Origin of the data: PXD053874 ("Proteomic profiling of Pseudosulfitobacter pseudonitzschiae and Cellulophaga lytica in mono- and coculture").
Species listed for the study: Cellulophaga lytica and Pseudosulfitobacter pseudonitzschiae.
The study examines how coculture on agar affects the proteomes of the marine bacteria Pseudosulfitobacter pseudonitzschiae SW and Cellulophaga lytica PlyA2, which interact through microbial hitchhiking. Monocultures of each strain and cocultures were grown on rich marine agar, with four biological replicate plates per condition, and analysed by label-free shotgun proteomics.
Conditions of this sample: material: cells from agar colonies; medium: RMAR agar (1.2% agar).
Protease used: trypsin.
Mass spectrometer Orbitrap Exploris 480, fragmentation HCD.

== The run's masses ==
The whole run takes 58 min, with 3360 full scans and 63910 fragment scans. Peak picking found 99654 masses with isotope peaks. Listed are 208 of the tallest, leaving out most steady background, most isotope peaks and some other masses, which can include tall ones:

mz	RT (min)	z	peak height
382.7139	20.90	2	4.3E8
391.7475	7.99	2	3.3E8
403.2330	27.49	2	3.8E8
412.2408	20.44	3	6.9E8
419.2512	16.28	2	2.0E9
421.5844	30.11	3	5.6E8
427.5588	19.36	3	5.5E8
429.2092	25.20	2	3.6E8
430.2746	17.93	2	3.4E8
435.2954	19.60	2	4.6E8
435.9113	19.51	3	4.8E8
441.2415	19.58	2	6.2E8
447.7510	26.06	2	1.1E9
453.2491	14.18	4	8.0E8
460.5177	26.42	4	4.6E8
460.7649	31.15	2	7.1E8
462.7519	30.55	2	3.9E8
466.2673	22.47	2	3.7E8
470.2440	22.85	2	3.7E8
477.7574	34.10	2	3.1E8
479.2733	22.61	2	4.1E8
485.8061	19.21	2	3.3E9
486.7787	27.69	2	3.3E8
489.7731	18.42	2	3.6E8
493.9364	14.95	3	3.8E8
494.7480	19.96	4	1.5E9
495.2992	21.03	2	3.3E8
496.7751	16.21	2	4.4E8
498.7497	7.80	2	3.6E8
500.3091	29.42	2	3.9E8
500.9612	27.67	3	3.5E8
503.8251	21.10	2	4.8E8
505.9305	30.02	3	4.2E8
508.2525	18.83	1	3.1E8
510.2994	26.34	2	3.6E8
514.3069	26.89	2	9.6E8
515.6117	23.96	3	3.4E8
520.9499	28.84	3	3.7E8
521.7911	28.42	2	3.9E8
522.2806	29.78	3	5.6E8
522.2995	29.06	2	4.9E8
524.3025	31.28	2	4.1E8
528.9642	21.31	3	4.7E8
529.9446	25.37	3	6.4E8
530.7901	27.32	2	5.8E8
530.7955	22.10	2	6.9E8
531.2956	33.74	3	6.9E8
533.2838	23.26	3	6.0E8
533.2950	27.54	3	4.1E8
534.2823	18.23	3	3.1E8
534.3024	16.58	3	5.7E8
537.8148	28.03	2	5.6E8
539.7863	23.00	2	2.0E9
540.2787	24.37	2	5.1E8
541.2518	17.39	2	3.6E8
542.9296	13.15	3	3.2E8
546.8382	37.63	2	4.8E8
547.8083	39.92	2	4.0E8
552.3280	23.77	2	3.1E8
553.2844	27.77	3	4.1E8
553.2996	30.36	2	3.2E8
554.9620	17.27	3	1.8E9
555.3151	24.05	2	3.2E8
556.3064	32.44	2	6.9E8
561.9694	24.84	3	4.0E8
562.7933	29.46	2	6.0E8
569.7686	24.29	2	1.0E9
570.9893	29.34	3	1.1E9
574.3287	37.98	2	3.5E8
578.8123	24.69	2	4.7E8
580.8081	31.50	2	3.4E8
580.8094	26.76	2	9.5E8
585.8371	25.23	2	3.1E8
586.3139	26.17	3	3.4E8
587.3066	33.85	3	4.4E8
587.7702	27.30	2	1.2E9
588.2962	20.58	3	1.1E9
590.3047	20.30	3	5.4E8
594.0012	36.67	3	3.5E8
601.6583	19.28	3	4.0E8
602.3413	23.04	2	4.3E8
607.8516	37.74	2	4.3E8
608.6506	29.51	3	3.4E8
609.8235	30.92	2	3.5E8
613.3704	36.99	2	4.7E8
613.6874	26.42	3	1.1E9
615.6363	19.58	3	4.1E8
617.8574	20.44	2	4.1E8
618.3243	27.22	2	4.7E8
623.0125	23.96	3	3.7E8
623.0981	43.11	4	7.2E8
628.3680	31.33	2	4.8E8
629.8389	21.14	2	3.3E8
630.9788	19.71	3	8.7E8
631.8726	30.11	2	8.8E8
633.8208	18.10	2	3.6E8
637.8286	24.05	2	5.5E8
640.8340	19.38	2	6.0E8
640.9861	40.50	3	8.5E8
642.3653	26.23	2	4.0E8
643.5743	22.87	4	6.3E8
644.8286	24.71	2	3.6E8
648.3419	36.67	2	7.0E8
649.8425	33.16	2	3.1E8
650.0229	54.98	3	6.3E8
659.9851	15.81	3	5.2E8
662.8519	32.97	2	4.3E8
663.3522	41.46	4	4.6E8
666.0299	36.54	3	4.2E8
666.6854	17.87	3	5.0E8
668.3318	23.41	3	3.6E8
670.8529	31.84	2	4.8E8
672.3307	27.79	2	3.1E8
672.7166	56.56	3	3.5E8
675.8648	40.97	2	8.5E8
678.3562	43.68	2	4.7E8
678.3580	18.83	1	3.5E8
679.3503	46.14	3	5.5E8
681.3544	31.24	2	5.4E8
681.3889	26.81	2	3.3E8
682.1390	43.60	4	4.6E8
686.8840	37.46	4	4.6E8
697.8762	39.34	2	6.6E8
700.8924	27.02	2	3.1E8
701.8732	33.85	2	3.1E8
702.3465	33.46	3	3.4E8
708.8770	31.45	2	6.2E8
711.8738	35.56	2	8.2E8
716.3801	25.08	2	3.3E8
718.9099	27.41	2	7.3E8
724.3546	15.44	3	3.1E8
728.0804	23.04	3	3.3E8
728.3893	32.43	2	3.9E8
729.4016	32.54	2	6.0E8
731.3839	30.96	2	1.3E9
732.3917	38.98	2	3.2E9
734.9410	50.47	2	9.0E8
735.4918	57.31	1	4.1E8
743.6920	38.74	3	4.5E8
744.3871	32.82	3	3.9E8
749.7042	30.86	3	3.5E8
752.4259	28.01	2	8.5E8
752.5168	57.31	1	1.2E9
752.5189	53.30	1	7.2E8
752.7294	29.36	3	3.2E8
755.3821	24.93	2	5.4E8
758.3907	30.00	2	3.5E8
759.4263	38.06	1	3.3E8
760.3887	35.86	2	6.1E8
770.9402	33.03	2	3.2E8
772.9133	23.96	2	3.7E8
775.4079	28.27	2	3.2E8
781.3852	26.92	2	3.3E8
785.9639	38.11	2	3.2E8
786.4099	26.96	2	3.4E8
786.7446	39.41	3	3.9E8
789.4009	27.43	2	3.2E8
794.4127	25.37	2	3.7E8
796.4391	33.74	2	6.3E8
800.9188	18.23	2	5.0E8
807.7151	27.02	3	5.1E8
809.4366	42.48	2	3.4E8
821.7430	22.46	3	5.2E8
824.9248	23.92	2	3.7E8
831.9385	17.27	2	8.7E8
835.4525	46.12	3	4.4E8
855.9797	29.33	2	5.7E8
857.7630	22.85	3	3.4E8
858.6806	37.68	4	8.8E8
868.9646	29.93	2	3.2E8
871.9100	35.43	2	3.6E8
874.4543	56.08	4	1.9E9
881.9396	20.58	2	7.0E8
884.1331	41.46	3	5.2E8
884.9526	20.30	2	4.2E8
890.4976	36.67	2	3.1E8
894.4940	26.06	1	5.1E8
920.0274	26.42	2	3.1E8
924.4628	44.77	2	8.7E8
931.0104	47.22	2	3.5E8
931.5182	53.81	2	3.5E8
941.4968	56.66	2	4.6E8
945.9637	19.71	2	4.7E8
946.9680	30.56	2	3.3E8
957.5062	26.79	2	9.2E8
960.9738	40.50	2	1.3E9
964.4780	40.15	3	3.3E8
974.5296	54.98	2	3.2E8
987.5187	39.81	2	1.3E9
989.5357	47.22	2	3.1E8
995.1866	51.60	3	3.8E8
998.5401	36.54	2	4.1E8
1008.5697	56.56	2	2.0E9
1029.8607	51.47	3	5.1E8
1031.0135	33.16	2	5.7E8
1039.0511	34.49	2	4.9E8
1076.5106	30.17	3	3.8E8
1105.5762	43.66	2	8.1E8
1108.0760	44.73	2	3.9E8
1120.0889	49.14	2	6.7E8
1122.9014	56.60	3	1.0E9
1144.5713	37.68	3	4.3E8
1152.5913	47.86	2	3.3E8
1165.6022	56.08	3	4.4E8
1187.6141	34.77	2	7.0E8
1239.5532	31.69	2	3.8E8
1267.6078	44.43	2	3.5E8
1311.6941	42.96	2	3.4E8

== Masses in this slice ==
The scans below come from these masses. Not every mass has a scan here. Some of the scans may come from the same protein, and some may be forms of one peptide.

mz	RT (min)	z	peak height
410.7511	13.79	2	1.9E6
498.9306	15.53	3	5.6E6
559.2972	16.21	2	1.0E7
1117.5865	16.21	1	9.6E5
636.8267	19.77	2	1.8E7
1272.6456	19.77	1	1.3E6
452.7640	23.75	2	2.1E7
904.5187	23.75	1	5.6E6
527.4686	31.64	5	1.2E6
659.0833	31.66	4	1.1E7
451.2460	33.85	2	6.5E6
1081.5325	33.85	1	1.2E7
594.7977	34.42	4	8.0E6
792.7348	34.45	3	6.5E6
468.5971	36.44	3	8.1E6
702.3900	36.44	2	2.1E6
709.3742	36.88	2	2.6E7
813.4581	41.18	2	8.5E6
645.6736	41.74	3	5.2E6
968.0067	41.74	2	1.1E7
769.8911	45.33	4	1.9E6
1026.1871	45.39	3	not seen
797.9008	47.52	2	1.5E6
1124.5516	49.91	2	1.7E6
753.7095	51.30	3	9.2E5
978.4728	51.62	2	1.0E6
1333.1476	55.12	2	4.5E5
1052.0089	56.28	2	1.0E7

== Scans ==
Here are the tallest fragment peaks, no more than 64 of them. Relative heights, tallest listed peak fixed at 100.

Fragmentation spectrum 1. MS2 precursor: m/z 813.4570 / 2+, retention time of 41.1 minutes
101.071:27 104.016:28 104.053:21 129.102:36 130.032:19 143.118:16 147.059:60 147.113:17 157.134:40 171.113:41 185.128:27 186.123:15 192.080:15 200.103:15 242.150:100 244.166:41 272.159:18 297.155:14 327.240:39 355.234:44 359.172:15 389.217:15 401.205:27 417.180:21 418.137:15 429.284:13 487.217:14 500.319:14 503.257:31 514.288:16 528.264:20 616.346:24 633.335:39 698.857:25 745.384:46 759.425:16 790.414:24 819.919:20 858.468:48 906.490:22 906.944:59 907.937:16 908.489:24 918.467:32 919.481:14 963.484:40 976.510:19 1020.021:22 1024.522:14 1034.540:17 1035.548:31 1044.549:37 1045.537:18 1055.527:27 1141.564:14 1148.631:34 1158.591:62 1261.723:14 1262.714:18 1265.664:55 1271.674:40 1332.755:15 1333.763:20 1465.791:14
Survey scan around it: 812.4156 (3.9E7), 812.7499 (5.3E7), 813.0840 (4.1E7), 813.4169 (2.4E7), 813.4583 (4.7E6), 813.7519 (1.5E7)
Shortlist:
* VAAIINWIEINNQK: 99%
Source protein: GTP cyclohydrolase (Celly_2723, F0RAH7)
Ions assigned:
mz,ion
101.071,imm. Q
129.102,y1-H2O
143.118,a2
147.113,y1
171.113,b2
242.150,b3
327.240,a4
355.234,b4
389.217,y3
503.257,y4
616.346,y5
745.384,y6
858.468,y7
1044.549,y8
1141.564,y9-NH3
1158.591,y9
1271.674,y10

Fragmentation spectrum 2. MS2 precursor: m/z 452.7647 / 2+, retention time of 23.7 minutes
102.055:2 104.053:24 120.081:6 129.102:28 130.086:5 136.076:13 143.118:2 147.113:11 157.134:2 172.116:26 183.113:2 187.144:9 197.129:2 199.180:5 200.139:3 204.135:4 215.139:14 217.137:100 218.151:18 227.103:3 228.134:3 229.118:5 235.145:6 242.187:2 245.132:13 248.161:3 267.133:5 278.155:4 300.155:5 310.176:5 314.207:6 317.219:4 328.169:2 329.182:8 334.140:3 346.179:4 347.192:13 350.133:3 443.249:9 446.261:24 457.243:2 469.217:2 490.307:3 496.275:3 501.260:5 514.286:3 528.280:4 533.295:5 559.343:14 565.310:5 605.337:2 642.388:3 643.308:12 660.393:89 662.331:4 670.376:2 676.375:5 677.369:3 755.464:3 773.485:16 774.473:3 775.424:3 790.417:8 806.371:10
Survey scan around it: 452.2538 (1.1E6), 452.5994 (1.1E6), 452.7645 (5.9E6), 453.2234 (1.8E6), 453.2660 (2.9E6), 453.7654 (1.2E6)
Shortlist:
* MITIVEAK: 99%
Source protein: GTP cyclohydrolase (Celly_2723, F0RAH7)
Ions assigned:
mz,ion
102.055,imm. E
104.053,imm. M
129.102,y1-H2O
130.086,y1-NH3
147.113,y1
187.144,IT-CO internal
197.129,IT-H2O internal
200.139,y2-H2O
215.139,IT internal
217.137,a2
218.151,y2
229.118,VE internal
245.132,b2
300.155,VEA internal
314.207,TIV internal
328.169,b3-H2O
329.182,y3-H2O
346.179,b3
347.192,y3
443.249,TIVE internal
446.261,y4
559.343,y5
642.388,y6-H2O
660.393,y6
755.464,y7-H2O

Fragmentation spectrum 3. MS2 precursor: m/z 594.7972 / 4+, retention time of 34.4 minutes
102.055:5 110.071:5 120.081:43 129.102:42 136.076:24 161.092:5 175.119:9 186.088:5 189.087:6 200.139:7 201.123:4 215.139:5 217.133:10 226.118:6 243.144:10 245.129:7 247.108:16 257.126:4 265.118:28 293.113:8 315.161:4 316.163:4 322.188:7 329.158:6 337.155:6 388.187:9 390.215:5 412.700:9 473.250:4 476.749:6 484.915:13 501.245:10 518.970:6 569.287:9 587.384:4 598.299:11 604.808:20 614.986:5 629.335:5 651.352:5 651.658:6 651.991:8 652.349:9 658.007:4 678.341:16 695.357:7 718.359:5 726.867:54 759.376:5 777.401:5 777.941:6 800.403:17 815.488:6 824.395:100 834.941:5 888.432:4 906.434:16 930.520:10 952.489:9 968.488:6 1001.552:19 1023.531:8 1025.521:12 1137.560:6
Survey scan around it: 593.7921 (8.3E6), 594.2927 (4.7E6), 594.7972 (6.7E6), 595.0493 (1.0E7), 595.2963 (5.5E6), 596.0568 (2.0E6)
Shortlist:
* EYLENKFPFANAKPEFFER: 99%
Source protein: GTP cyclohydrolase (Celly_2723, F0RAH7)
Ions assigned:
mz,ion
102.055,a1
120.081,imm. F
136.076,imm. Y
175.119,y1
186.088,AN internal
200.139,AK internal
217.133,FP-CO internal
226.118,y3^2
243.144,NK internal
245.129,FP internal
257.126,ANA internal
265.118,a2
293.113,b2
316.163,PFA internal
388.187,b3-H2O
390.215,NKF internal
412.700,y6^2
476.749,y7^2
484.915,y12^3
501.245,PFANA internal
569.287,y9^2
598.299,y4
604.808,y10^2
678.341,y11^2
695.357,y17^3
718.359,y12-NH3^2
726.867,y12^2
759.376,b6-H2O
800.403,y13^2
824.395,y6
906.434,b7-H2O
952.489,y7
1023.531,y8
1137.560,y9

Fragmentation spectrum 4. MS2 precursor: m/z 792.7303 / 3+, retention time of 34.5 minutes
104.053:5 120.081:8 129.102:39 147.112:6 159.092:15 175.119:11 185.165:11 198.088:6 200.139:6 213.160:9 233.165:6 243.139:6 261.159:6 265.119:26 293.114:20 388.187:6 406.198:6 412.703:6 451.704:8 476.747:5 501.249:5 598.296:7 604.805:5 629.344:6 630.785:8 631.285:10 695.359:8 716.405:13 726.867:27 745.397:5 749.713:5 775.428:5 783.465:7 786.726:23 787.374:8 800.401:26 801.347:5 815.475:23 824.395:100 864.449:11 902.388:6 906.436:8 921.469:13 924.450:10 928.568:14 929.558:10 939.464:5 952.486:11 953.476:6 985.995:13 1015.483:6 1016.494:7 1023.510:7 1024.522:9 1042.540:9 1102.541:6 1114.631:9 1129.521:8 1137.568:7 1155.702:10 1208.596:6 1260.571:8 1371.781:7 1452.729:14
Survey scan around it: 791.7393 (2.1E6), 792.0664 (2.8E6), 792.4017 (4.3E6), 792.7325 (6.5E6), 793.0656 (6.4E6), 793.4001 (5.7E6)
Same neutral mass as scan 3, at another charge and at about the same time. The peaks in common include scan 3's y6^2, y7, y7^2, y9, y10^2, y12^2, y13^2 and y17^3.
Shortlist:
* EYLENKFPFANAKPEFFER: 99%
Source protein: GTP cyclohydrolase (Celly_2723, F0RAH7)
Ions assigned:
mz,ion
120.081,imm. F
175.119,y1
200.139,AK internal
265.119,a2
293.114,b2
388.187,b3-H2O
406.198,b3
412.703,y6^2
476.747,y7^2
501.249,PFANA internal
598.296,y4
604.805,y10^2
629.344,PFANAK internal
695.359,y17^3
726.867,y12^2
749.713,y18^3
786.726,p-H2O^3
800.401,y13^2
824.395,y6
864.449,y14^2
906.436,b7-H2O
921.469,y15^2
924.450,b7
952.486,y7
985.995,y16^2
1042.540,y17^2
1137.568,y9
1208.596,y10
1452.729,y12

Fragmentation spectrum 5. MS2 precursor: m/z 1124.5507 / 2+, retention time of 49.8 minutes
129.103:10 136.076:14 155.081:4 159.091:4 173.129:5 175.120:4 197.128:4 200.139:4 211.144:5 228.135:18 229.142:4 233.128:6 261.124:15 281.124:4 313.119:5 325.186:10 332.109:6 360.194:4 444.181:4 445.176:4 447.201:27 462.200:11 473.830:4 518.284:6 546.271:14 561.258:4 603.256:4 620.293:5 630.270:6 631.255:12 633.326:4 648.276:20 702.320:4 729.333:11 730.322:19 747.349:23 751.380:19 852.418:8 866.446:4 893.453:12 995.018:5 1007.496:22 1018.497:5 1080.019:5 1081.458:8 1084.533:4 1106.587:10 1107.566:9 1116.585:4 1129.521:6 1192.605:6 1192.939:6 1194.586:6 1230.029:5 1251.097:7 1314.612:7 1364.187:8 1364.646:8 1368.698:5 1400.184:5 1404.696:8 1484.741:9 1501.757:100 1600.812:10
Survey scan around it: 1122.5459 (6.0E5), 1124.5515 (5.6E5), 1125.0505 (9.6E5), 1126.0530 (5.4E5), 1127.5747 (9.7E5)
Shortlist:
* NSPYWVPPIINDELDSFNK: 90%
Source protein: GTP cyclohydrolase (Celly_2723, F0RAH7)
Ions assigned:
mz,ion
129.103,y1-H2O
136.076,imm. Y
159.091,imm. W
197.128,VP internal
200.139,IN-CO internal
211.144,PI internal
228.135,IN internal
233.128,PY-CO internal
261.124,PY internal
281.124,b3-H2O
444.181,b4-H2O
445.176,b4-NH3
447.201,PYW internal
462.200,b4
546.271,PYWV internal
630.270,b5-H2O
631.255,b5-NH3
648.276,b5
729.333,b6-H2O
730.322,b6-NH3
747.349,b6
751.380,y13^2
852.418,y7
1081.458,y9
1194.586,y10
1404.696,y12
1484.741,y13-NH3
1501.757,y13
1600.812,y14

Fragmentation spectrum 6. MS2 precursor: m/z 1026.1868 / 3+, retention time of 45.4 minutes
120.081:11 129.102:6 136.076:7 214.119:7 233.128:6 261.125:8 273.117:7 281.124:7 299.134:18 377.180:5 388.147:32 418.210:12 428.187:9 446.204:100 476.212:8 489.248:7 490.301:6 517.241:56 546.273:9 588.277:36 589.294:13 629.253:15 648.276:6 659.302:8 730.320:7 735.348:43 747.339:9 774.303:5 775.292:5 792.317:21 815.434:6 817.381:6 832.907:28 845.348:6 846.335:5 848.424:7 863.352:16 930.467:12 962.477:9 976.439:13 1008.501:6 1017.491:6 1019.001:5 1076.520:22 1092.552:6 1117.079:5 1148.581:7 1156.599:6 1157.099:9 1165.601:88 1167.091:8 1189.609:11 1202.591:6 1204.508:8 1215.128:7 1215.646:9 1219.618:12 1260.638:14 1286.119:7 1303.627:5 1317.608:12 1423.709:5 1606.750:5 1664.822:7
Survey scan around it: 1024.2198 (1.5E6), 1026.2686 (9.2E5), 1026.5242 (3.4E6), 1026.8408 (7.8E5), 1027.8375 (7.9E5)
Compared with scan 5, this peptide measures about 828.45 Da heavier. The peaks in common include scan 5's b5 and b6. Shifted by that mass, divided by the ion's charge: that scan's y13^2 to 1165.601 (y20^2 here).
Shortlist:
* NSPYWVPPIINDELDSFNKDKNPVFK: 60%
Source protein: GTP cyclohydrolase (Celly_2723, F0RAH7), if the peptide is right
Ions assigned:
mz,ion
120.081,imm. F
129.102,y1-H2O
136.076,imm. Y
281.124,b3-H2O
299.134,b3
490.301,y4
546.273,PYWV internal
648.276,b5
730.320,b6-NH3
747.339,b6
1117.079,y19^2
1156.599,y20-H2O^2
1157.099,y20-NH3^2
1165.601,y20^2
1215.128,y21^2

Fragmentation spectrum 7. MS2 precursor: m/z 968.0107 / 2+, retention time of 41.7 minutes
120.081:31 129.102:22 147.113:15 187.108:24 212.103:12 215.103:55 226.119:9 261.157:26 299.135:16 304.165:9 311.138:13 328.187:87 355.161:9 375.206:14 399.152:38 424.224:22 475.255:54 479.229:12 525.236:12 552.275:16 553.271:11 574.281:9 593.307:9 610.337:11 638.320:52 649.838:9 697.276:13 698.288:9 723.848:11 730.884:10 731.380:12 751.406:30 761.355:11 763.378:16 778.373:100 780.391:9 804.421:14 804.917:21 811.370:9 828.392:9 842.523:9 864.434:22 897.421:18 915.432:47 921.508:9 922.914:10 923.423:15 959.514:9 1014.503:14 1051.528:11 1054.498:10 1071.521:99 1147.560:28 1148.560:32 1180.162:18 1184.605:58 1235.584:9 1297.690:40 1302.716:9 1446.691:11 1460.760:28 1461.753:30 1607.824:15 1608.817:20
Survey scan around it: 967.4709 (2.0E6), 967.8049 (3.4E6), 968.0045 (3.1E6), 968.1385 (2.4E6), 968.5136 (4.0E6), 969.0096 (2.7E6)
Shortlist:
* DVIFYLIGVHPEYQNK: 99%
Source protein: GTP cyclohydrolase (Celly_2723, F0RAH7)
Ions assigned:
mz,ion
120.081,imm. F
129.102,y1-H2O
147.113,y1
187.108,a2
215.103,b2
261.157,y2
311.138,FY internal
328.187,b3
424.224,IFY internal
475.255,b4
552.275,y4
638.320,b5
730.884,y12^2
731.380,y12^2 13C
751.406,b6
778.373,y6
804.421,y13^2
804.917,y13^2 13C
897.421,y7-H2O
915.432,y7
921.508,b8
1014.503,y8
1054.498,y9-NH3
1071.521,y9
1184.605,y10
1297.690,y11
1460.760,y12
1461.753,y12 13C
1607.824,y13
1608.817,y13 13C
Apparently also in the isolation window: GVFAINNELVPDADPNSPWTGNINSMK/3 at m/z 967.47, with b3 304.165, b4 375.206, y4 479.229, y7 763.378, y10 1147.560

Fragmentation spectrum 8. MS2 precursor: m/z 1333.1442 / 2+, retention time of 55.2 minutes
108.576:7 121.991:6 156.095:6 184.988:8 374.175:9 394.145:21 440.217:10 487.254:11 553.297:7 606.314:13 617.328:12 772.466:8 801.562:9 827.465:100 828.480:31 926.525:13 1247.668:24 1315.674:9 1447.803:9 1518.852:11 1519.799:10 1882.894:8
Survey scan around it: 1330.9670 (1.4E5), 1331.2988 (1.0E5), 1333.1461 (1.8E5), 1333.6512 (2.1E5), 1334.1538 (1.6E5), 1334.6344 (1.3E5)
Shortlist:
* MFDLFNESYASLSSFVPINDIQK: 90%
Source protein: GTP cyclohydrolase (Celly_2723, F0RAH7)
Ions assigned:
mz,ion
394.145,b3
440.217,PIND internal
553.297,PINDI internal
617.328,y5
827.465,y7
1247.668,y11

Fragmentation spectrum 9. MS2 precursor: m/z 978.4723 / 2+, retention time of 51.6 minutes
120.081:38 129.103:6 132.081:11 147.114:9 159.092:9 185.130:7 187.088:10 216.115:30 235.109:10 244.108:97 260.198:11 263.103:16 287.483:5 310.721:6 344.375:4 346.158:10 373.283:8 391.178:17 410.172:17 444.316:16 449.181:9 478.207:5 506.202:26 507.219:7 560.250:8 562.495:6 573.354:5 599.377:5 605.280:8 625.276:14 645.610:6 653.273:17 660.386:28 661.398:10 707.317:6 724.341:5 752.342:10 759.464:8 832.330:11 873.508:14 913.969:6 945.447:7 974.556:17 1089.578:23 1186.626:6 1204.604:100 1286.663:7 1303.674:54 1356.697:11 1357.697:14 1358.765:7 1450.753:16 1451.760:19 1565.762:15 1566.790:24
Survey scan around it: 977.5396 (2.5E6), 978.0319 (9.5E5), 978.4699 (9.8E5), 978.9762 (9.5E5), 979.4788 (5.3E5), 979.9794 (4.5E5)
Shortlist:
* GWFDFVDDTNVSEALLK: 99%
Source protein: GTP cyclohydrolase (Celly_2723, F0RAH7)
Ions assigned:
mz,ion
120.081,imm. F
129.103,y1-H2O
147.114,y1
159.092,imm. W
185.130,AL internal
216.115,a2
235.109,FD-CO internal
244.108,b2
260.198,y2
263.103,FD internal
373.283,y3
391.178,b3
410.172,FDF internal
444.316,y4
449.181,WFD internal
478.207,a4
506.202,b4
573.354,y5
625.276,a5
653.273,b5
660.386,y6
752.342,b6
759.464,y7
873.508,y8
974.556,y9
1089.578,y10
1204.604,y11
1286.663,y12-NH3
1303.674,y12
1450.753,y13
1451.760,y13 13C
1565.762,y14

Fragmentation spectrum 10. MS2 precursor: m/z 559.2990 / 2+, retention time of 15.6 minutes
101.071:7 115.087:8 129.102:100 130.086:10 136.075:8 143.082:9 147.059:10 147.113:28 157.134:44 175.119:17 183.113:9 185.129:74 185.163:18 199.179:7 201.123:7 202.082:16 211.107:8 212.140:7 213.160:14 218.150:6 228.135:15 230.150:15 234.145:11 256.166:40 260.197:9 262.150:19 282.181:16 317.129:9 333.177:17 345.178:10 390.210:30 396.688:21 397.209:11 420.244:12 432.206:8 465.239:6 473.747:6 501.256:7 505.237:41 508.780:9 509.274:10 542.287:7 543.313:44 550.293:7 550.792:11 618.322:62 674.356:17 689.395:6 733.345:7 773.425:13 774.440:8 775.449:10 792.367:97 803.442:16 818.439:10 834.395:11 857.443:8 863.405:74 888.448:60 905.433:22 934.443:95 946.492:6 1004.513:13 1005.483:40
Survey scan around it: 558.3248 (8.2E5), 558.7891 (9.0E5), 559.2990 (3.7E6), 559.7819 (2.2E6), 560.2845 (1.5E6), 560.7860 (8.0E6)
Shortlist:
* TKDVMPLADK: 99%
Source protein: GTP cyclohydrolase (Celly_2723, F0RAH7)
Ions assigned:
mz,ion
129.102,y1-H2O
130.086,y1-NH3
147.113,y1
212.140,b2-H2O
230.150,b2
333.177,y3
345.178,b3
508.780,y9^2
543.313,y5
550.293,p-H2O^2
550.792,p-NH3^2
674.356,y6
773.425,y7
888.448,y8

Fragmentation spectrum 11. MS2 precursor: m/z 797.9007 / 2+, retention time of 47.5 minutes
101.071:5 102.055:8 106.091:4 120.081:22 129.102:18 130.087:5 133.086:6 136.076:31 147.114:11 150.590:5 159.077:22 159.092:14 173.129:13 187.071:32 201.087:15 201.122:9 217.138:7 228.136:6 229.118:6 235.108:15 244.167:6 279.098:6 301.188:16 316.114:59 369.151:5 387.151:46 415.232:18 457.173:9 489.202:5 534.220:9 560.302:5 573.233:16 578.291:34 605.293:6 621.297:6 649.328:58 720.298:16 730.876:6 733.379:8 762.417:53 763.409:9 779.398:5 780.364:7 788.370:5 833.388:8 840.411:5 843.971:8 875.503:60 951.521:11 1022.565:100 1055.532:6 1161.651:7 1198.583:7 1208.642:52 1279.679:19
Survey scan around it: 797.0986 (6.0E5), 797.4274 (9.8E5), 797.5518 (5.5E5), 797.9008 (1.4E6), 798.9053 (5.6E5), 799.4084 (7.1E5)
Shortlist:
* DAEAWFLLAYNGPK: 99%
Source protein: GTP cyclohydrolase (Celly_2723, F0RAH7)
Ions assigned:
mz,ion
102.055,imm. E
120.081,imm. F
129.102,y1-H2O
130.087,y1-NH3
136.076,imm. Y
147.114,y1
159.077,a2
159.092,imm. W
187.071,b2
201.087,AE internal
235.108,AY internal
244.167,y2
301.188,y3
316.114,b3
387.151,b4
415.232,y4
573.233,b5
578.291,y5
649.328,y6
720.298,b6
762.417,y7
833.388,b7
875.503,y8
1022.565,y9
1208.642,y10
1279.679,y11

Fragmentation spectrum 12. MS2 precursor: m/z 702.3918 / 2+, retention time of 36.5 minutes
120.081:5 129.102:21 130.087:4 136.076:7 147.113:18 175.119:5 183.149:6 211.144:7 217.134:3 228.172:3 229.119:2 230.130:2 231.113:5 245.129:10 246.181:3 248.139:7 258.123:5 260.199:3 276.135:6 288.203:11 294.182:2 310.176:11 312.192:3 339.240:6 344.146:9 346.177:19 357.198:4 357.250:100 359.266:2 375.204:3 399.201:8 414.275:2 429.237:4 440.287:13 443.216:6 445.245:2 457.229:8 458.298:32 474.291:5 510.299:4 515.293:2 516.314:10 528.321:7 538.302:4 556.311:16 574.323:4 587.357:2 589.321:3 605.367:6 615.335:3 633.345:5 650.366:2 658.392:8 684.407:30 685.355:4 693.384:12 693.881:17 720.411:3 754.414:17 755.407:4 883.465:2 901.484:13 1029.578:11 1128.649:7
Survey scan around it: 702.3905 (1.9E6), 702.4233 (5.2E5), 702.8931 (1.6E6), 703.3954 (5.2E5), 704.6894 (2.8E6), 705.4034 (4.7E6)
Shortlist:
* QFVKFPFSIYK: 99%
Source protein: GTP cyclohydrolase (Celly_2723, F0RAH7)
Ions assigned:
mz,ion
120.081,imm. F
129.102,y1-H2O
130.087,y1-NH3
136.076,imm. Y
147.113,y1
248.139,a2
258.123,b2-H2O
276.135,b2
310.176,y2
375.204,b3
445.245,PFSI internal
515.293,y8^2
556.311,y9-NH3^2
633.345,b5-NH3
650.366,b5
693.384,p-H2O^2
693.881,p-NH3^2
754.414,y6
883.465,y7-H2O
901.484,y7
1029.578,y8
1128.649,y9

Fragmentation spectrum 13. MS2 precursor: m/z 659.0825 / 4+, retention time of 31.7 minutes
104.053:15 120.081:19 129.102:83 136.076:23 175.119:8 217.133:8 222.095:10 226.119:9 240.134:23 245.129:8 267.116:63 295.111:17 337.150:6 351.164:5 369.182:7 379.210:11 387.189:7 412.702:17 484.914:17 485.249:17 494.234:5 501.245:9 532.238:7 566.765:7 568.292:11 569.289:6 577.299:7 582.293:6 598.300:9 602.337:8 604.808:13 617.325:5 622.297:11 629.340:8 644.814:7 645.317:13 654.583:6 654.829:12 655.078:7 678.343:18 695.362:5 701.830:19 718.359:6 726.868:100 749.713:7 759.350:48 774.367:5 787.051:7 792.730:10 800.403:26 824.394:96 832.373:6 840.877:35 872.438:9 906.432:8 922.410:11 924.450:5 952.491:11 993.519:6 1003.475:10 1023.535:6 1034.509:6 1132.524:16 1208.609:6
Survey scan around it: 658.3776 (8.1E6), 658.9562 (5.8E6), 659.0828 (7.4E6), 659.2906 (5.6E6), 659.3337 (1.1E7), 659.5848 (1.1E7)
Against scan 4, the neutral mass is about 257.13 Da heavier. Shared peaks include scan 4's y6^2, y7, y10, y10^2, y12^2, y13^2, y17^3 and y18^3.
Shortlist:
* EKEYLENKFPFANAKPEFFER: 99%
Source protein: GTP cyclohydrolase (Celly_2723, F0RAH7)
Ions assigned:
mz,ion
120.081,imm. F
136.076,imm. Y
175.119,y1
217.133,FP-CO internal
226.119,y3^2
240.134,b2-H2O
245.129,FP internal
267.116,b4-NH3^2
369.182,b3-H2O
387.189,b3
412.702,y6^2
484.914,y12^3
485.249,y12^3 13C
501.245,PFANA internal
532.238,b4-H2O
569.289,y9^2
582.293,b9-H2O^2
598.300,y4
604.808,y10^2
629.340,PFANAK internal
654.583,p-H2O^4
654.829,p-NH3^4
655.078,p-NH3^4 13C
678.343,y11^2
695.362,y17^3
718.359,y12-NH3^2
726.868,y12^2
749.713,y18^3
774.367,b6-H2O
792.730,y19^3
800.403,y13^2
824.394,y6
952.491,y7
1023.535,y8
1034.509,b8
1208.609,y10
Apparently also in the isolation window: MYYDNGVEMIHQDFGR/3 at m/z 658.96, with b2 295.111, y3 379.210, y4 494.234, y5 622.297, y6 759.350, y7 872.438, y8 1003.475, y9 1132.524

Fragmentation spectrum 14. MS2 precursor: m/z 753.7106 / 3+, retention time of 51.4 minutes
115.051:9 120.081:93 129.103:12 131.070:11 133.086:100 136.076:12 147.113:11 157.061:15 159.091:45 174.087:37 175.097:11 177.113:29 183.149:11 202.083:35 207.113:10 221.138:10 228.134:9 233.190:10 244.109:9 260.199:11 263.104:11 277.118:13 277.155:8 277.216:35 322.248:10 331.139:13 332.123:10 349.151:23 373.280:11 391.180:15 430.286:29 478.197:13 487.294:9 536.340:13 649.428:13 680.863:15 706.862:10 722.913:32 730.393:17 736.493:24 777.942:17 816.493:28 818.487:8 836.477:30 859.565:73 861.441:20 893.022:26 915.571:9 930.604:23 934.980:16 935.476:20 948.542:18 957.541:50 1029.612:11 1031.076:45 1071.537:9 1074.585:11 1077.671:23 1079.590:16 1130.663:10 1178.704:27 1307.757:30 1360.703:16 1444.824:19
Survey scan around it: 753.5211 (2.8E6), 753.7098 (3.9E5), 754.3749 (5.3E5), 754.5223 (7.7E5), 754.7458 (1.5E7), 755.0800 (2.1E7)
Shortlist:
* FGWFDFVDDTNVSEALLKR: 90%
Source protein: GTP cyclohydrolase (Celly_2723, F0RAH7)
Ions assigned:
mz,ion
120.081,imm. F
159.091,imm. W
391.180,b3
680.863,y12^2
730.393,y13^2
816.493,y7
861.441,y15^2
915.571,y8
934.980,y16^2
935.476,y16^2 13C
1029.612,y9
1130.663,y10
1360.703,y12

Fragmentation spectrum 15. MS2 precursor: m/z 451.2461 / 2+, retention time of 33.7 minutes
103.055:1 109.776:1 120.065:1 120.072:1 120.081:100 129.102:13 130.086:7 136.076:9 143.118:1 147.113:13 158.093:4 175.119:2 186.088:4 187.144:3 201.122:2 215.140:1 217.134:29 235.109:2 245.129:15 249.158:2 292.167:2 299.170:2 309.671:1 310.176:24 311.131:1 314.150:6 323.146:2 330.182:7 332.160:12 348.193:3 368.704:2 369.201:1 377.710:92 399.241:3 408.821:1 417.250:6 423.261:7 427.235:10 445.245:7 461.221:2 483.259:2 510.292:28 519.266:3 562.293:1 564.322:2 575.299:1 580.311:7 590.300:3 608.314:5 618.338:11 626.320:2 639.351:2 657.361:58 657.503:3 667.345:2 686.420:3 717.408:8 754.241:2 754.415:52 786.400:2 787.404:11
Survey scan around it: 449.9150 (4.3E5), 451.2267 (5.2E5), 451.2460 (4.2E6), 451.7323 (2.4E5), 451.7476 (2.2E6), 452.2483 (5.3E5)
Against scan 12, this peptide measures about 502.29 Da lighter. Shared peaks include scan 12's y1, y2 and y6.
Shortlist:
* FPFSIYK: 99%
Source protein: GTP cyclohydrolase (Celly_2723, F0RAH7)
Ions assigned:
mz,ion
120.081,imm. F
129.102,y1-H2O
130.086,y1-NH3
136.076,imm. Y
147.113,y1
201.122,SI internal
217.134,a2
235.109,FS internal
245.129,b2
292.167,y2-H2O
310.176,y2
314.150,PFS-H2O internal
330.182,FSI-H2O internal
332.160,PFS internal
348.193,FSI internal
368.704,y6-H2O^2
369.201,y6-NH3^2
377.710,y6^2
423.261,y3
445.245,PFSI internal
461.221,b4-H2O
510.292,y4
639.351,y5-H2O
657.361,y5
754.415,y6

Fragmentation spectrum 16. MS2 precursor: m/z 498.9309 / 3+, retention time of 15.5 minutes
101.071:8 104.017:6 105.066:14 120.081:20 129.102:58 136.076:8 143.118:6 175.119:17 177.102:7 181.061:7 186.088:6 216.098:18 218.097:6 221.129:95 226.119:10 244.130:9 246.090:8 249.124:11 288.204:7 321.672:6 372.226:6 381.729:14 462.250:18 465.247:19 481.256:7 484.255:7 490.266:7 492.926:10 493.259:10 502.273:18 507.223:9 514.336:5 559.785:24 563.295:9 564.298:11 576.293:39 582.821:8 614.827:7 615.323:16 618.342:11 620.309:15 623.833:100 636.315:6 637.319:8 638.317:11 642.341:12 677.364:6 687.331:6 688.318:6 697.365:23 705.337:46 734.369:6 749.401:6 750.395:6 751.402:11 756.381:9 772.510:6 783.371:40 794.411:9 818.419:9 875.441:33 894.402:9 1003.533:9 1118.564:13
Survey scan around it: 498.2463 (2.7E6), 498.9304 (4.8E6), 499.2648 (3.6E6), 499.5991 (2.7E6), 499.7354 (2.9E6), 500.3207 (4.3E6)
Shortlist:
* TFKDKGIENC[+71.0371]IR: 90%
Source protein: GTP cyclohydrolase (Celly_2723, F0RAH7)
Ions assigned:
mz,ion
120.081,imm. F
175.119,y1
221.129,a2
244.130,KD internal
249.124,b2
288.204,y2
372.226,KDK internal
462.250,y3
465.247,y11^3
492.926,p-H2O^3
493.259,p-NH3^3
502.273,y8^2
559.785,y9^2
576.293,y4
614.827,y10-H2O^2
615.323,y10-NH3^2
623.833,y10^2
677.364,b6
687.331,y5-H2O
697.365,y11^2
705.337,y5
818.419,y6
875.441,y7
1003.533,y8
1118.564,y9

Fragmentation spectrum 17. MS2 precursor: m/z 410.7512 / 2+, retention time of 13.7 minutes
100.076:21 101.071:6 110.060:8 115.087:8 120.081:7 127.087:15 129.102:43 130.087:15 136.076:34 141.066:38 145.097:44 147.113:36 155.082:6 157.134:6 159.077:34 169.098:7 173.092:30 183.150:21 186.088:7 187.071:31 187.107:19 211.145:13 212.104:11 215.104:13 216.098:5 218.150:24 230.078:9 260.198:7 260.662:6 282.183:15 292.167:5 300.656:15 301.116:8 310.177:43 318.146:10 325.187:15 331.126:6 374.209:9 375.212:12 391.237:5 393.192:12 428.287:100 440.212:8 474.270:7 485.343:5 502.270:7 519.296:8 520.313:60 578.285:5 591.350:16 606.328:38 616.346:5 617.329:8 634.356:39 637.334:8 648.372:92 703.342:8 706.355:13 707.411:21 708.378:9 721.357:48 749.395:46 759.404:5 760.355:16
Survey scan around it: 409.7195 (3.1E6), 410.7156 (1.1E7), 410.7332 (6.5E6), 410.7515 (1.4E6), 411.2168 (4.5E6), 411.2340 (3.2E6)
Shortlist:
* LGFVKEK: 85%
Source protein: GTP cyclohydrolase (Celly_2723, F0RAH7)
Ions assigned:
mz,ion
120.081,imm. F
129.102,y1-H2O
130.087,y1-NH3
147.113,y1
707.411,y6
Apparently also in the isolation window: VDSGAMLK/2 at m/z 410.72, with b2 215.104, y2 260.198, y3 391.237, y5 519.296, y6 606.328, y7 721.357

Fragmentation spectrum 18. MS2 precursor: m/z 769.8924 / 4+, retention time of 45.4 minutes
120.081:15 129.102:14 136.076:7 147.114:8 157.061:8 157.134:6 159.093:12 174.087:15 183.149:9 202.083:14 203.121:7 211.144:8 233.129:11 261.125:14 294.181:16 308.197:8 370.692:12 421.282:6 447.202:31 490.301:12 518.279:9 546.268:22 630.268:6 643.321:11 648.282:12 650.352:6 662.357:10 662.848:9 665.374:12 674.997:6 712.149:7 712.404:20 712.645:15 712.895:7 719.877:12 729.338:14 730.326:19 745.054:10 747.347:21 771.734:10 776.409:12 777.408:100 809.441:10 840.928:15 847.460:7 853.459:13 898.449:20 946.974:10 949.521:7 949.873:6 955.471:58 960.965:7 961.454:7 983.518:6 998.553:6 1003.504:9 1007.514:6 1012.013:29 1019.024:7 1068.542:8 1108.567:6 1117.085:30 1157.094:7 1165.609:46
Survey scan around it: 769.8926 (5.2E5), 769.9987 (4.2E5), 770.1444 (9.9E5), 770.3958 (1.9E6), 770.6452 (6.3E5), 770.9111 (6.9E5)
Relative to scan 5, this peptide measures about 828.45 Da heavier. Recurring here: that scan's b5 and b6. Shifted by that mass, divided by the ion's charge: scan 5's y13^2 to 1165.609 (y20^2 here).
Shortlist:
* NSPYWVPPIINDELDSFNKDKNPVFK: 99%
Source protein: GTP cyclohydrolase (Celly_2723, F0RAH7)
Ions assigned:
mz,ion
120.081,imm. F
129.102,y1-H2O
136.076,imm. Y
147.114,y1
159.093,imm. W
174.087,a2
183.149,PI-CO internal
202.083,b2
211.144,PI internal
233.129,PY-CO internal
261.125,PY internal
294.181,y2
308.197,PPI internal
421.282,PPII internal
447.202,PYW internal
490.301,y4
546.268,PYWV internal
630.268,b5-H2O
643.321,PYWVP internal
648.282,b5
650.352,PPIIND internal
662.357,y11^2
674.997,y17^3
719.877,y12^2
729.338,b6-H2O
730.326,b6-NH3
745.054,y19^3
747.347,b6
776.409,y13^2
777.408,y20^3
840.928,y14^2
847.460,y7
898.449,y15^2
955.471,y16^2
1003.504,y17-NH3^2
1012.013,y17^2
1068.542,y18^2
1108.567,y19-NH3^2
1117.085,y19^2
1157.094,y20-NH3^2
1165.609,y20^2

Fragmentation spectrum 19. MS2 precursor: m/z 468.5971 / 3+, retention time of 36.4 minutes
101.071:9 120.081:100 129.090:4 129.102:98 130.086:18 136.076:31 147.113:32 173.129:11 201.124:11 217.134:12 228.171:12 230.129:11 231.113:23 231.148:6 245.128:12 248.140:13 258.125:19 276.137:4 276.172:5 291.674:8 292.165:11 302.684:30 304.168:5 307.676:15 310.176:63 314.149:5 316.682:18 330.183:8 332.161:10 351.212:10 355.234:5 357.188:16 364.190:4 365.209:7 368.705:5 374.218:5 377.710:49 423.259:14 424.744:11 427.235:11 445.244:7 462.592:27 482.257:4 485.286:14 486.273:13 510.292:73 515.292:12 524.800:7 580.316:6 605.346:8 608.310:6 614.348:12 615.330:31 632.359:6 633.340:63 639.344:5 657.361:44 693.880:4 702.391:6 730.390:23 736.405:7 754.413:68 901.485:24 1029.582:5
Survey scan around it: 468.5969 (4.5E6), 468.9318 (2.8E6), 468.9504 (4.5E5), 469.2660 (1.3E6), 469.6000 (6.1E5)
The same neutral mass as scan 12, in a different charge state and at about the same time. Recurring here: that scan's b2, y1, y2, y6, y7, y8 and y8^2.
Shortlist:
* QFVKFPFSIYK: 99%
Source protein: GTP cyclohydrolase (Celly_2723, F0RAH7)
Ions assigned:
mz,ion
101.071,a1
120.081,imm. F
129.102,y1-H2O
130.086,y1-NH3
136.076,imm. Y
147.113,y1
173.129,SI-CO internal
201.124,SI internal
217.134,FP-CO internal
228.171,VK internal
245.128,FP internal
248.140,a2
258.125,b2-H2O
276.137,b2
276.172,KF internal
292.165,y2-H2O
310.176,y2
314.149,PFS-H2O internal
316.682,b5-H2O^2
332.161,PFS internal
357.188,b3-H2O
365.209,b6-H2O^2
368.705,y6-H2O^2
374.218,b6^2
377.710,y6^2
423.259,y3
445.244,PFSI internal
462.592,p-H2O^3
482.257,b8-H2O^2
485.286,b4-H2O
486.273,b4-NH3
510.292,y4
515.292,y8^2
608.310,PFSIY internal
632.359,b5-H2O
633.340,b5-NH3
639.344,y5-H2O
657.361,y5
702.391,p^2
730.390,b6-NH3
736.405,y6-H2O
754.413,y6
901.485,y7
1029.582,y8

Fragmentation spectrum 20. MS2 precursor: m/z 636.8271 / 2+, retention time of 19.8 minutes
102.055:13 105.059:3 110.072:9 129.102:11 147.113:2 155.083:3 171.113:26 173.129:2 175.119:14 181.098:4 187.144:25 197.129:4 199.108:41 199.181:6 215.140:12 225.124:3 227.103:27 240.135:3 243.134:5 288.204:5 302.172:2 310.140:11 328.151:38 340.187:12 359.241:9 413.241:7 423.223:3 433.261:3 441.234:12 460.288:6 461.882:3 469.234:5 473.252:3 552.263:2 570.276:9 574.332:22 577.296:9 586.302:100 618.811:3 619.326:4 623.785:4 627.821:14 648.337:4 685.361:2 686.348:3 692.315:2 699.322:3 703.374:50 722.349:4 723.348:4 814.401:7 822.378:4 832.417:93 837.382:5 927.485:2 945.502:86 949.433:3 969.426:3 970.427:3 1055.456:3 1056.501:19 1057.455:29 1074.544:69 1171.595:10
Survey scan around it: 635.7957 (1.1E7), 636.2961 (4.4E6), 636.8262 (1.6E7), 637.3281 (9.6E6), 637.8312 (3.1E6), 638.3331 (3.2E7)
Shortlist:
* TPELEENTAIR: 99%
Source protein: GTP cyclohydrolase (Celly_2723, F0RAH7)
Ions assigned:
mz,ion
102.055,imm. E
171.113,a2
175.119,y1
181.098,b2-H2O
199.108,b2
215.140,EL-CO internal
225.124,EL-H2O internal
227.103,PE internal
243.134,EL internal
288.204,y2
310.140,b3-H2O
328.151,b3
340.187,PEL internal
359.241,y3
413.241,a4
423.223,b4-H2O
441.234,b4
460.288,y4
473.252,y8^2
552.263,b5-H2O
570.276,b5
574.332,y5
577.296,y10-H2O^2
586.302,y10^2
627.821,p-H2O^2
685.361,y6-H2O
686.348,y6-NH3
699.322,b6
703.374,y6
814.401,y7-H2O
832.417,y7
927.485,y8-H2O
945.502,y8
1074.544,y9
1171.595,y10

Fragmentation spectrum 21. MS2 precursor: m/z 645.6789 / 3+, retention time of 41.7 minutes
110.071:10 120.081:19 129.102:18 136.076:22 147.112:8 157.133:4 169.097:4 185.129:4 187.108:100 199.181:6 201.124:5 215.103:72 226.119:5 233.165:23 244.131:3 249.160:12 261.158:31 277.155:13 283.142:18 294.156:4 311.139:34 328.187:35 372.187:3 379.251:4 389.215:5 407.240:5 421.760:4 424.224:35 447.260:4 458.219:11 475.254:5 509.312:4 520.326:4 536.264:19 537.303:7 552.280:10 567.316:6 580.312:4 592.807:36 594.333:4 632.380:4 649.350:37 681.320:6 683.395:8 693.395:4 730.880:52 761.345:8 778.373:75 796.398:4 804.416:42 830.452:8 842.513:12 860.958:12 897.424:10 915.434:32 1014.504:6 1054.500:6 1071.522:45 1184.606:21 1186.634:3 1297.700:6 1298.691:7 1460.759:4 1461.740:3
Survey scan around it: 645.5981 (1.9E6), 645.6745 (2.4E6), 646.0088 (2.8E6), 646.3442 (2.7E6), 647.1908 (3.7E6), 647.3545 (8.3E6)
Same neutral mass as scan 7, in a different charge state and at about the same time. The peaks in common include that scan's y7, y8, y9, y10, y11, y12, y12^2 and y13^2.
Shortlist:
* DVIFYLIGVHPEYQNK: 90%
Source protein: GTP cyclohydrolase (Celly_2723, F0RAH7)
Ions assigned:
mz,ion
110.071,imm. H
120.081,imm. F
129.102,y1-H2O
136.076,imm. Y
147.112,y1
187.108,a2
215.103,b2
244.131,y2-NH3
249.160,YL-CO internal
261.158,y2
277.155,YL internal
294.156,GVH internal
311.139,FY internal
328.187,b3
372.187,y3-NH3
389.215,y3
407.240,IGVH internal
424.224,IFY internal
447.260,a4
458.219,y7^2
475.254,b4
536.264,y9^2
552.280,y4
592.807,y10^2
649.350,y11^2
681.320,y5
730.880,y12^2
761.345,y6-NH3
778.373,y6
804.416,y13^2
860.958,y14^2
897.424,y7-H2O
915.434,y7
1014.504,y8
1054.500,y9-NH3
1071.522,y9
1184.606,y10
1297.700,y11
1460.759,y12

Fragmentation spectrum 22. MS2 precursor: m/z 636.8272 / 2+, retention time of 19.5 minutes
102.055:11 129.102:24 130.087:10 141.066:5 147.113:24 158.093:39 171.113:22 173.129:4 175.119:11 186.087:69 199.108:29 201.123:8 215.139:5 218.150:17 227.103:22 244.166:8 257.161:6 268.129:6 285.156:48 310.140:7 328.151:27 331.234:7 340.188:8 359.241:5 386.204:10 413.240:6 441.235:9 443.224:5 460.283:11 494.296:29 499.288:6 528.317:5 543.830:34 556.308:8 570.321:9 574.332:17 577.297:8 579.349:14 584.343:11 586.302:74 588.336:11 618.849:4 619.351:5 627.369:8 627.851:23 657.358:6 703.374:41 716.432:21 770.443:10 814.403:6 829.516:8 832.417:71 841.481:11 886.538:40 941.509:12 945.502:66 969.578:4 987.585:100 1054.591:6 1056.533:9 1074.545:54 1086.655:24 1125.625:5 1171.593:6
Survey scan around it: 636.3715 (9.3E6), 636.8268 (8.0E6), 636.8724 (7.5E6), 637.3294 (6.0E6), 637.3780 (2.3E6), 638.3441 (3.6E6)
Same precursor as scan 20 and at about the same time. The peaks in common include scan 20's y4, y5, y6, y7, y8, y9, y10 and y10^2.
Shortlist:
* TPELEENTAIR: 99%
Source protein: GTP cyclohydrolase (Celly_2723, F0RAH7)
Ions assigned:
mz,ion
102.055,imm. E
158.093,y1-NH3
171.113,a2
175.119,y1
199.108,b2
227.103,PE internal
310.140,b3-H2O
328.151,b3
340.188,PEL internal
359.241,y3
413.240,a4
441.235,b4
460.283,y4
574.332,y5
577.297,y10-H2O^2
586.302,y10^2
703.374,y6
814.403,y7-H2O
832.417,y7
945.502,y8
1056.533,y9-H2O
1074.545,y9
1171.593,y10
Apparently also in the isolation window: NAVTGIKQELAK/2 at m/z 636.37, with y1 147.113, b2 186.087, y2 218.150, b3 285.156, y3 331.234, b4 386.204, b5 443.224, b6 556.308, y5 588.336, y6 716.432, y7 829.516, y8 886.538, b9 941.509, y9 987.585, b10 1054.591, y10 1086.655, b11 1125.625

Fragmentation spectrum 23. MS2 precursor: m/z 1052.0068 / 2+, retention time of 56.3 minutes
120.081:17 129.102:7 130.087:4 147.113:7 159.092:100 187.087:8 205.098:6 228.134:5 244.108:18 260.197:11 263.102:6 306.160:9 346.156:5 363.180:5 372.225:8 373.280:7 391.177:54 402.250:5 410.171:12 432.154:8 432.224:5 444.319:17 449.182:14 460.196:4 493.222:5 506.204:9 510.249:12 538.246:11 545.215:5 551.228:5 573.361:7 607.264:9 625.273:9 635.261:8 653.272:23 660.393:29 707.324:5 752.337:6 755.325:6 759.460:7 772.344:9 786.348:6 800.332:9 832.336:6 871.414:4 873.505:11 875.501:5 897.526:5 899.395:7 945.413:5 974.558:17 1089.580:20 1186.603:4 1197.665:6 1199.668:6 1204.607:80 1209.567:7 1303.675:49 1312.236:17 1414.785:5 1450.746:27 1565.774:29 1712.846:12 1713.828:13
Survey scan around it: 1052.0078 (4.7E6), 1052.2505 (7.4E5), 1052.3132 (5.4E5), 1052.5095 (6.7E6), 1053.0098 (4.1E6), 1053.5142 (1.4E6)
Against scan 9, the neutral mass is about 147.07 Da heavier. Recurring here: that scan's y7, y8, y9, y10, y11, y12, y13 and y14. Moved by the same mass: that scan's b2 to 391.177 (b3 here), b3 to 538.246 (b4 here), b4 to 653.272 (b5 here).
Shortlist:
* FGWFDFVDDTNVSEALLK: 99%
Source protein: GTP cyclohydrolase (Celly_2723, F0RAH7)
Ions assigned:
mz,ion
120.081,imm. F
129.102,y1-H2O
130.087,y1-NH3
147.113,y1
159.092,imm. W
187.087,b2-H2O
205.098,b2
244.108,GW internal
260.197,y2
263.102,FD internal
363.180,a3
373.280,y3
391.177,b3
410.171,FDF internal
444.319,y4
449.182,WFD internal
506.204,GWFD internal
510.249,a4
538.246,b4
573.361,y5
625.273,a5
635.261,b5-H2O
653.272,b5
660.393,y6
759.460,y7
873.505,y8
974.558,y9
1089.580,y10
1186.603,y11-H2O
1204.607,y11
1303.675,y12
1450.746,y13
1565.774,y14
1712.846,y15

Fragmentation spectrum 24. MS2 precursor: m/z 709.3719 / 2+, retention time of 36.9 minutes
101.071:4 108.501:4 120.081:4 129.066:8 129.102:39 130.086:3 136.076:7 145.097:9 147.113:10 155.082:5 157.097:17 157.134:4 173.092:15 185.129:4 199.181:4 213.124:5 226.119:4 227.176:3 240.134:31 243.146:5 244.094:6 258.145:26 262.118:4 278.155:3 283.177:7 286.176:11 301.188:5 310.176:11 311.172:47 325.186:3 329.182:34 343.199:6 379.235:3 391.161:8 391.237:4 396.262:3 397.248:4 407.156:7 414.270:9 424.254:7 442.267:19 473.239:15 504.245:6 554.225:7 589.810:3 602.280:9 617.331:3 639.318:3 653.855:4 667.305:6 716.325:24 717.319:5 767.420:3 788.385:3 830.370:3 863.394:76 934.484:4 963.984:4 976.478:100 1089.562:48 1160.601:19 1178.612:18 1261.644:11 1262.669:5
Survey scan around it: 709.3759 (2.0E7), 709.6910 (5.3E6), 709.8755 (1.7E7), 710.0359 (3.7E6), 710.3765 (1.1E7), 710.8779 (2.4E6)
Shortlist:
* GVTAIIFNEYYK: 99%
Source protein: GTP cyclohydrolase (Celly_2723, F0RAH7)
Ions assigned:
mz,ion
120.081,imm. F
129.102,a2
130.086,y1-NH3
136.076,imm. Y
145.097,TA-CO internal
147.113,y1
155.082,TA-H2O internal
157.097,b2
157.134,AI-CO internal
173.092,TA internal
185.129,AI internal
199.181,II-CO internal
227.176,II internal
240.134,b3-H2O
244.094,NE internal
258.145,b3
262.118,FN internal
286.176,TAI internal
301.188,a4
310.176,y2
311.172,b4-H2O
329.182,b4
391.161,FNE internal
407.156,NEY internal
414.270,a5
424.254,b5-H2O
442.267,b5
473.239,y3
504.245,IFNE internal
554.225,FNEY internal
602.280,y4
716.325,y5
863.394,y6
976.478,y7
1089.562,y8
1160.601,y9
1261.644,y10

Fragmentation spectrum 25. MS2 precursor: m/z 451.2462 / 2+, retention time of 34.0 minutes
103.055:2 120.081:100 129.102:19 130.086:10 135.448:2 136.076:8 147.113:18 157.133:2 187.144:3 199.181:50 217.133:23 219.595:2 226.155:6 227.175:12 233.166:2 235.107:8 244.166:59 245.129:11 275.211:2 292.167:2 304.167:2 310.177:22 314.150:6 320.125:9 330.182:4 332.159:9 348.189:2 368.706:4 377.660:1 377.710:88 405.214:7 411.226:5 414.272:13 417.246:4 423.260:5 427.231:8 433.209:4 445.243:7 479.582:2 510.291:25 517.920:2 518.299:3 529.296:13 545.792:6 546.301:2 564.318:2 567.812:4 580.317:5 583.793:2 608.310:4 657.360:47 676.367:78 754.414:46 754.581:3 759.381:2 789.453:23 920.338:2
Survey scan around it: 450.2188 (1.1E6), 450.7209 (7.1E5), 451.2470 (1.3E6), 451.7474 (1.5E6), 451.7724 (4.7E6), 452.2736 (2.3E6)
The same precursor as scan 15 and at about the same time. Shared peaks include that scan's b2, y1, y2, y3, y4, y5, y6 and y6^2.
Shortlist:
* FPFSIYK: 99%
Source protein: GTP cyclohydrolase (Celly_2723, F0RAH7)
Ions assigned:
mz,ion
120.081,imm. F
129.102,y1-H2O
130.086,y1-NH3
136.076,imm. Y
147.113,y1
217.133,a2
235.107,FS internal
245.129,b2
292.167,y2-H2O
310.177,y2
314.150,PFS-H2O internal
330.182,FSI-H2O internal
332.159,PFS internal
348.189,FSI internal
368.706,y6-H2O^2
377.710,y6^2
423.260,y3
445.243,PFSI internal
510.291,y4
608.310,PFSIY internal
657.360,y5
754.414,y6
Apparently also in the isolation window: LLFDGLPK/2 at m/z 451.77, with b2 227.175, y2 244.166, y4 414.272, y5 529.296, y6 676.367, y7 789.453

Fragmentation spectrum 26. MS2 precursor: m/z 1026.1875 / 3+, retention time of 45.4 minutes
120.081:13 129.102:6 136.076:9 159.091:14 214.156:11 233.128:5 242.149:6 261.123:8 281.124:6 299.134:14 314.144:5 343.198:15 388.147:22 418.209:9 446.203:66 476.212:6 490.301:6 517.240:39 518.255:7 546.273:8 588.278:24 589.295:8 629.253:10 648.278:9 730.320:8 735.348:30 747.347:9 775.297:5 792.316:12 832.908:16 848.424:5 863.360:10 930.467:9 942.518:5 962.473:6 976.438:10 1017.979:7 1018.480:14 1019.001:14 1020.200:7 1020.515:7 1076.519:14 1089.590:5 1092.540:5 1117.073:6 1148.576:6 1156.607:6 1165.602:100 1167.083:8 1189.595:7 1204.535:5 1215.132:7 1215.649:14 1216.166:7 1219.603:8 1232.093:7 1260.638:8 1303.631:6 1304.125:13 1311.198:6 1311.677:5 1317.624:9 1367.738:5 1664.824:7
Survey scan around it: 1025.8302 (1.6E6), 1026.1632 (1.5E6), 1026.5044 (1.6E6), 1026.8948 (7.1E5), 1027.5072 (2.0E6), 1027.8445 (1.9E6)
Same neutral mass as scan 18, in a different charge state and at about the same time. The peaks in common include scan 18's b5, b6, y4, y19^2 and y20^2.
Shortlist:
* NSPYWVPPIINDELDSFNKDKNPVFK: 60%
Source protein: GTP cyclohydrolase (Celly_2723, F0RAH7), if the peptide is right
Ions assigned:
mz,ion
120.081,imm. F
129.102,y1-H2O
136.076,imm. Y
159.091,imm. W
281.124,b3-H2O
299.134,b3
490.301,y4
546.273,PYWV internal
648.278,b5
730.320,b6-NH3
747.347,b6
1020.515,p-NH3^3
1089.590,y9
1117.073,y19^2
1156.607,y20-H2O^2
1165.602,y20^2
1215.132,y21^2

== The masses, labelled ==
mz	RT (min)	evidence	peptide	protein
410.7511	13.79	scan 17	LGFVKEK	GTP cyclohydrolase (F0RAH7)
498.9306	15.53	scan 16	TFKDKGIENC[+71.0371]IR	GTP cyclohydrolase (F0RAH7)
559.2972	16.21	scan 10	TKDVMPLADK	GTP cyclohydrolase (F0RAH7)
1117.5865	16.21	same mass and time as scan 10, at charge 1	TKDVMPLADK	GTP cyclohydrolase (F0RAH7)
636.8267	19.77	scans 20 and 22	TPELEENTAIR	GTP cyclohydrolase (F0RAH7)
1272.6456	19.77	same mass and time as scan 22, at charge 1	TPELEENTAIR	GTP cyclohydrolase (F0RAH7)
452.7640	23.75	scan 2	MITIVEAK	GTP cyclohydrolase (F0RAH7)
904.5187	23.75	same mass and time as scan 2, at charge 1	MITIVEAK	GTP cyclohydrolase (F0RAH7)
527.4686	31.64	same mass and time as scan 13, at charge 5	EKEYLENKFPFANAKPEFFER	GTP cyclohydrolase (F0RAH7)
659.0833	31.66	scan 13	EKEYLENKFPFANAKPEFFER	GTP cyclohydrolase (F0RAH7)
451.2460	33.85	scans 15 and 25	FPFSIYK	GTP cyclohydrolase (F0RAH7)
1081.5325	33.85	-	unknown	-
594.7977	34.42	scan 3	EYLENKFPFANAKPEFFER	GTP cyclohydrolase (F0RAH7)
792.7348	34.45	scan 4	EYLENKFPFANAKPEFFER	GTP cyclohydrolase (F0RAH7)
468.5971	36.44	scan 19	QFVKFPFSIYK	GTP cyclohydrolase (F0RAH7)
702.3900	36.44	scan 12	QFVKFPFSIYK	GTP cyclohydrolase (F0RAH7)
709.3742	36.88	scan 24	GVTAIIFNEYYK	GTP cyclohydrolase (F0RAH7)
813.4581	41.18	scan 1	VAAIINWIEINNQK	GTP cyclohydrolase (F0RAH7)
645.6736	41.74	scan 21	DVIFYLIGVHPEYQNK	GTP cyclohydrolase (F0RAH7)
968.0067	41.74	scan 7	DVIFYLIGVHPEYQNK	GTP cyclohydrolase (F0RAH7)
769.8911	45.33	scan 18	NSPYWVPPIINDELDSFNKDKNPVFK	GTP cyclohydrolase (F0RAH7)
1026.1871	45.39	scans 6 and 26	NSPYWVPPIINDELDSFNKDKNPVFK (uncertain)	GTP cyclohydrolase (F0RAH7), if the peptide is right
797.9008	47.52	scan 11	DAEAWFLLAYNGPK	GTP cyclohydrolase (F0RAH7)
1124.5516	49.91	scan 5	NSPYWVPPIINDELDSFNK	GTP cyclohydrolase (F0RAH7)
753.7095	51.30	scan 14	FGWFDFVDDTNVSEALLKR	GTP cyclohydrolase (F0RAH7)
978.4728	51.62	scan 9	GWFDFVDDTNVSEALLK	GTP cyclohydrolase (F0RAH7)
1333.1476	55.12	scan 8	MFDLFNESYASLSSFVPINDIQK	GTP cyclohydrolase (F0RAH7)
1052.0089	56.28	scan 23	FGWFDFVDDTNVSEALLK	GTP cyclohydrolase (F0RAH7)

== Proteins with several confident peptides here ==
- Scans 1, 2, 3, 4, 5, 7, 8, 9, 10, 11, 12, 13, 14, 15, 16, 17, 18, 19, 20, 21, 22, 23, 24 and 25: 19 peptides of GTP cyclohydrolase (Celly_2723, F0RAH7). These scans cover residues 1-8, 15-65, 70-83, 89-107, 161-186, 205-237 and 301-351 of its 372 residues. Scans 6 and 26 may belong here too.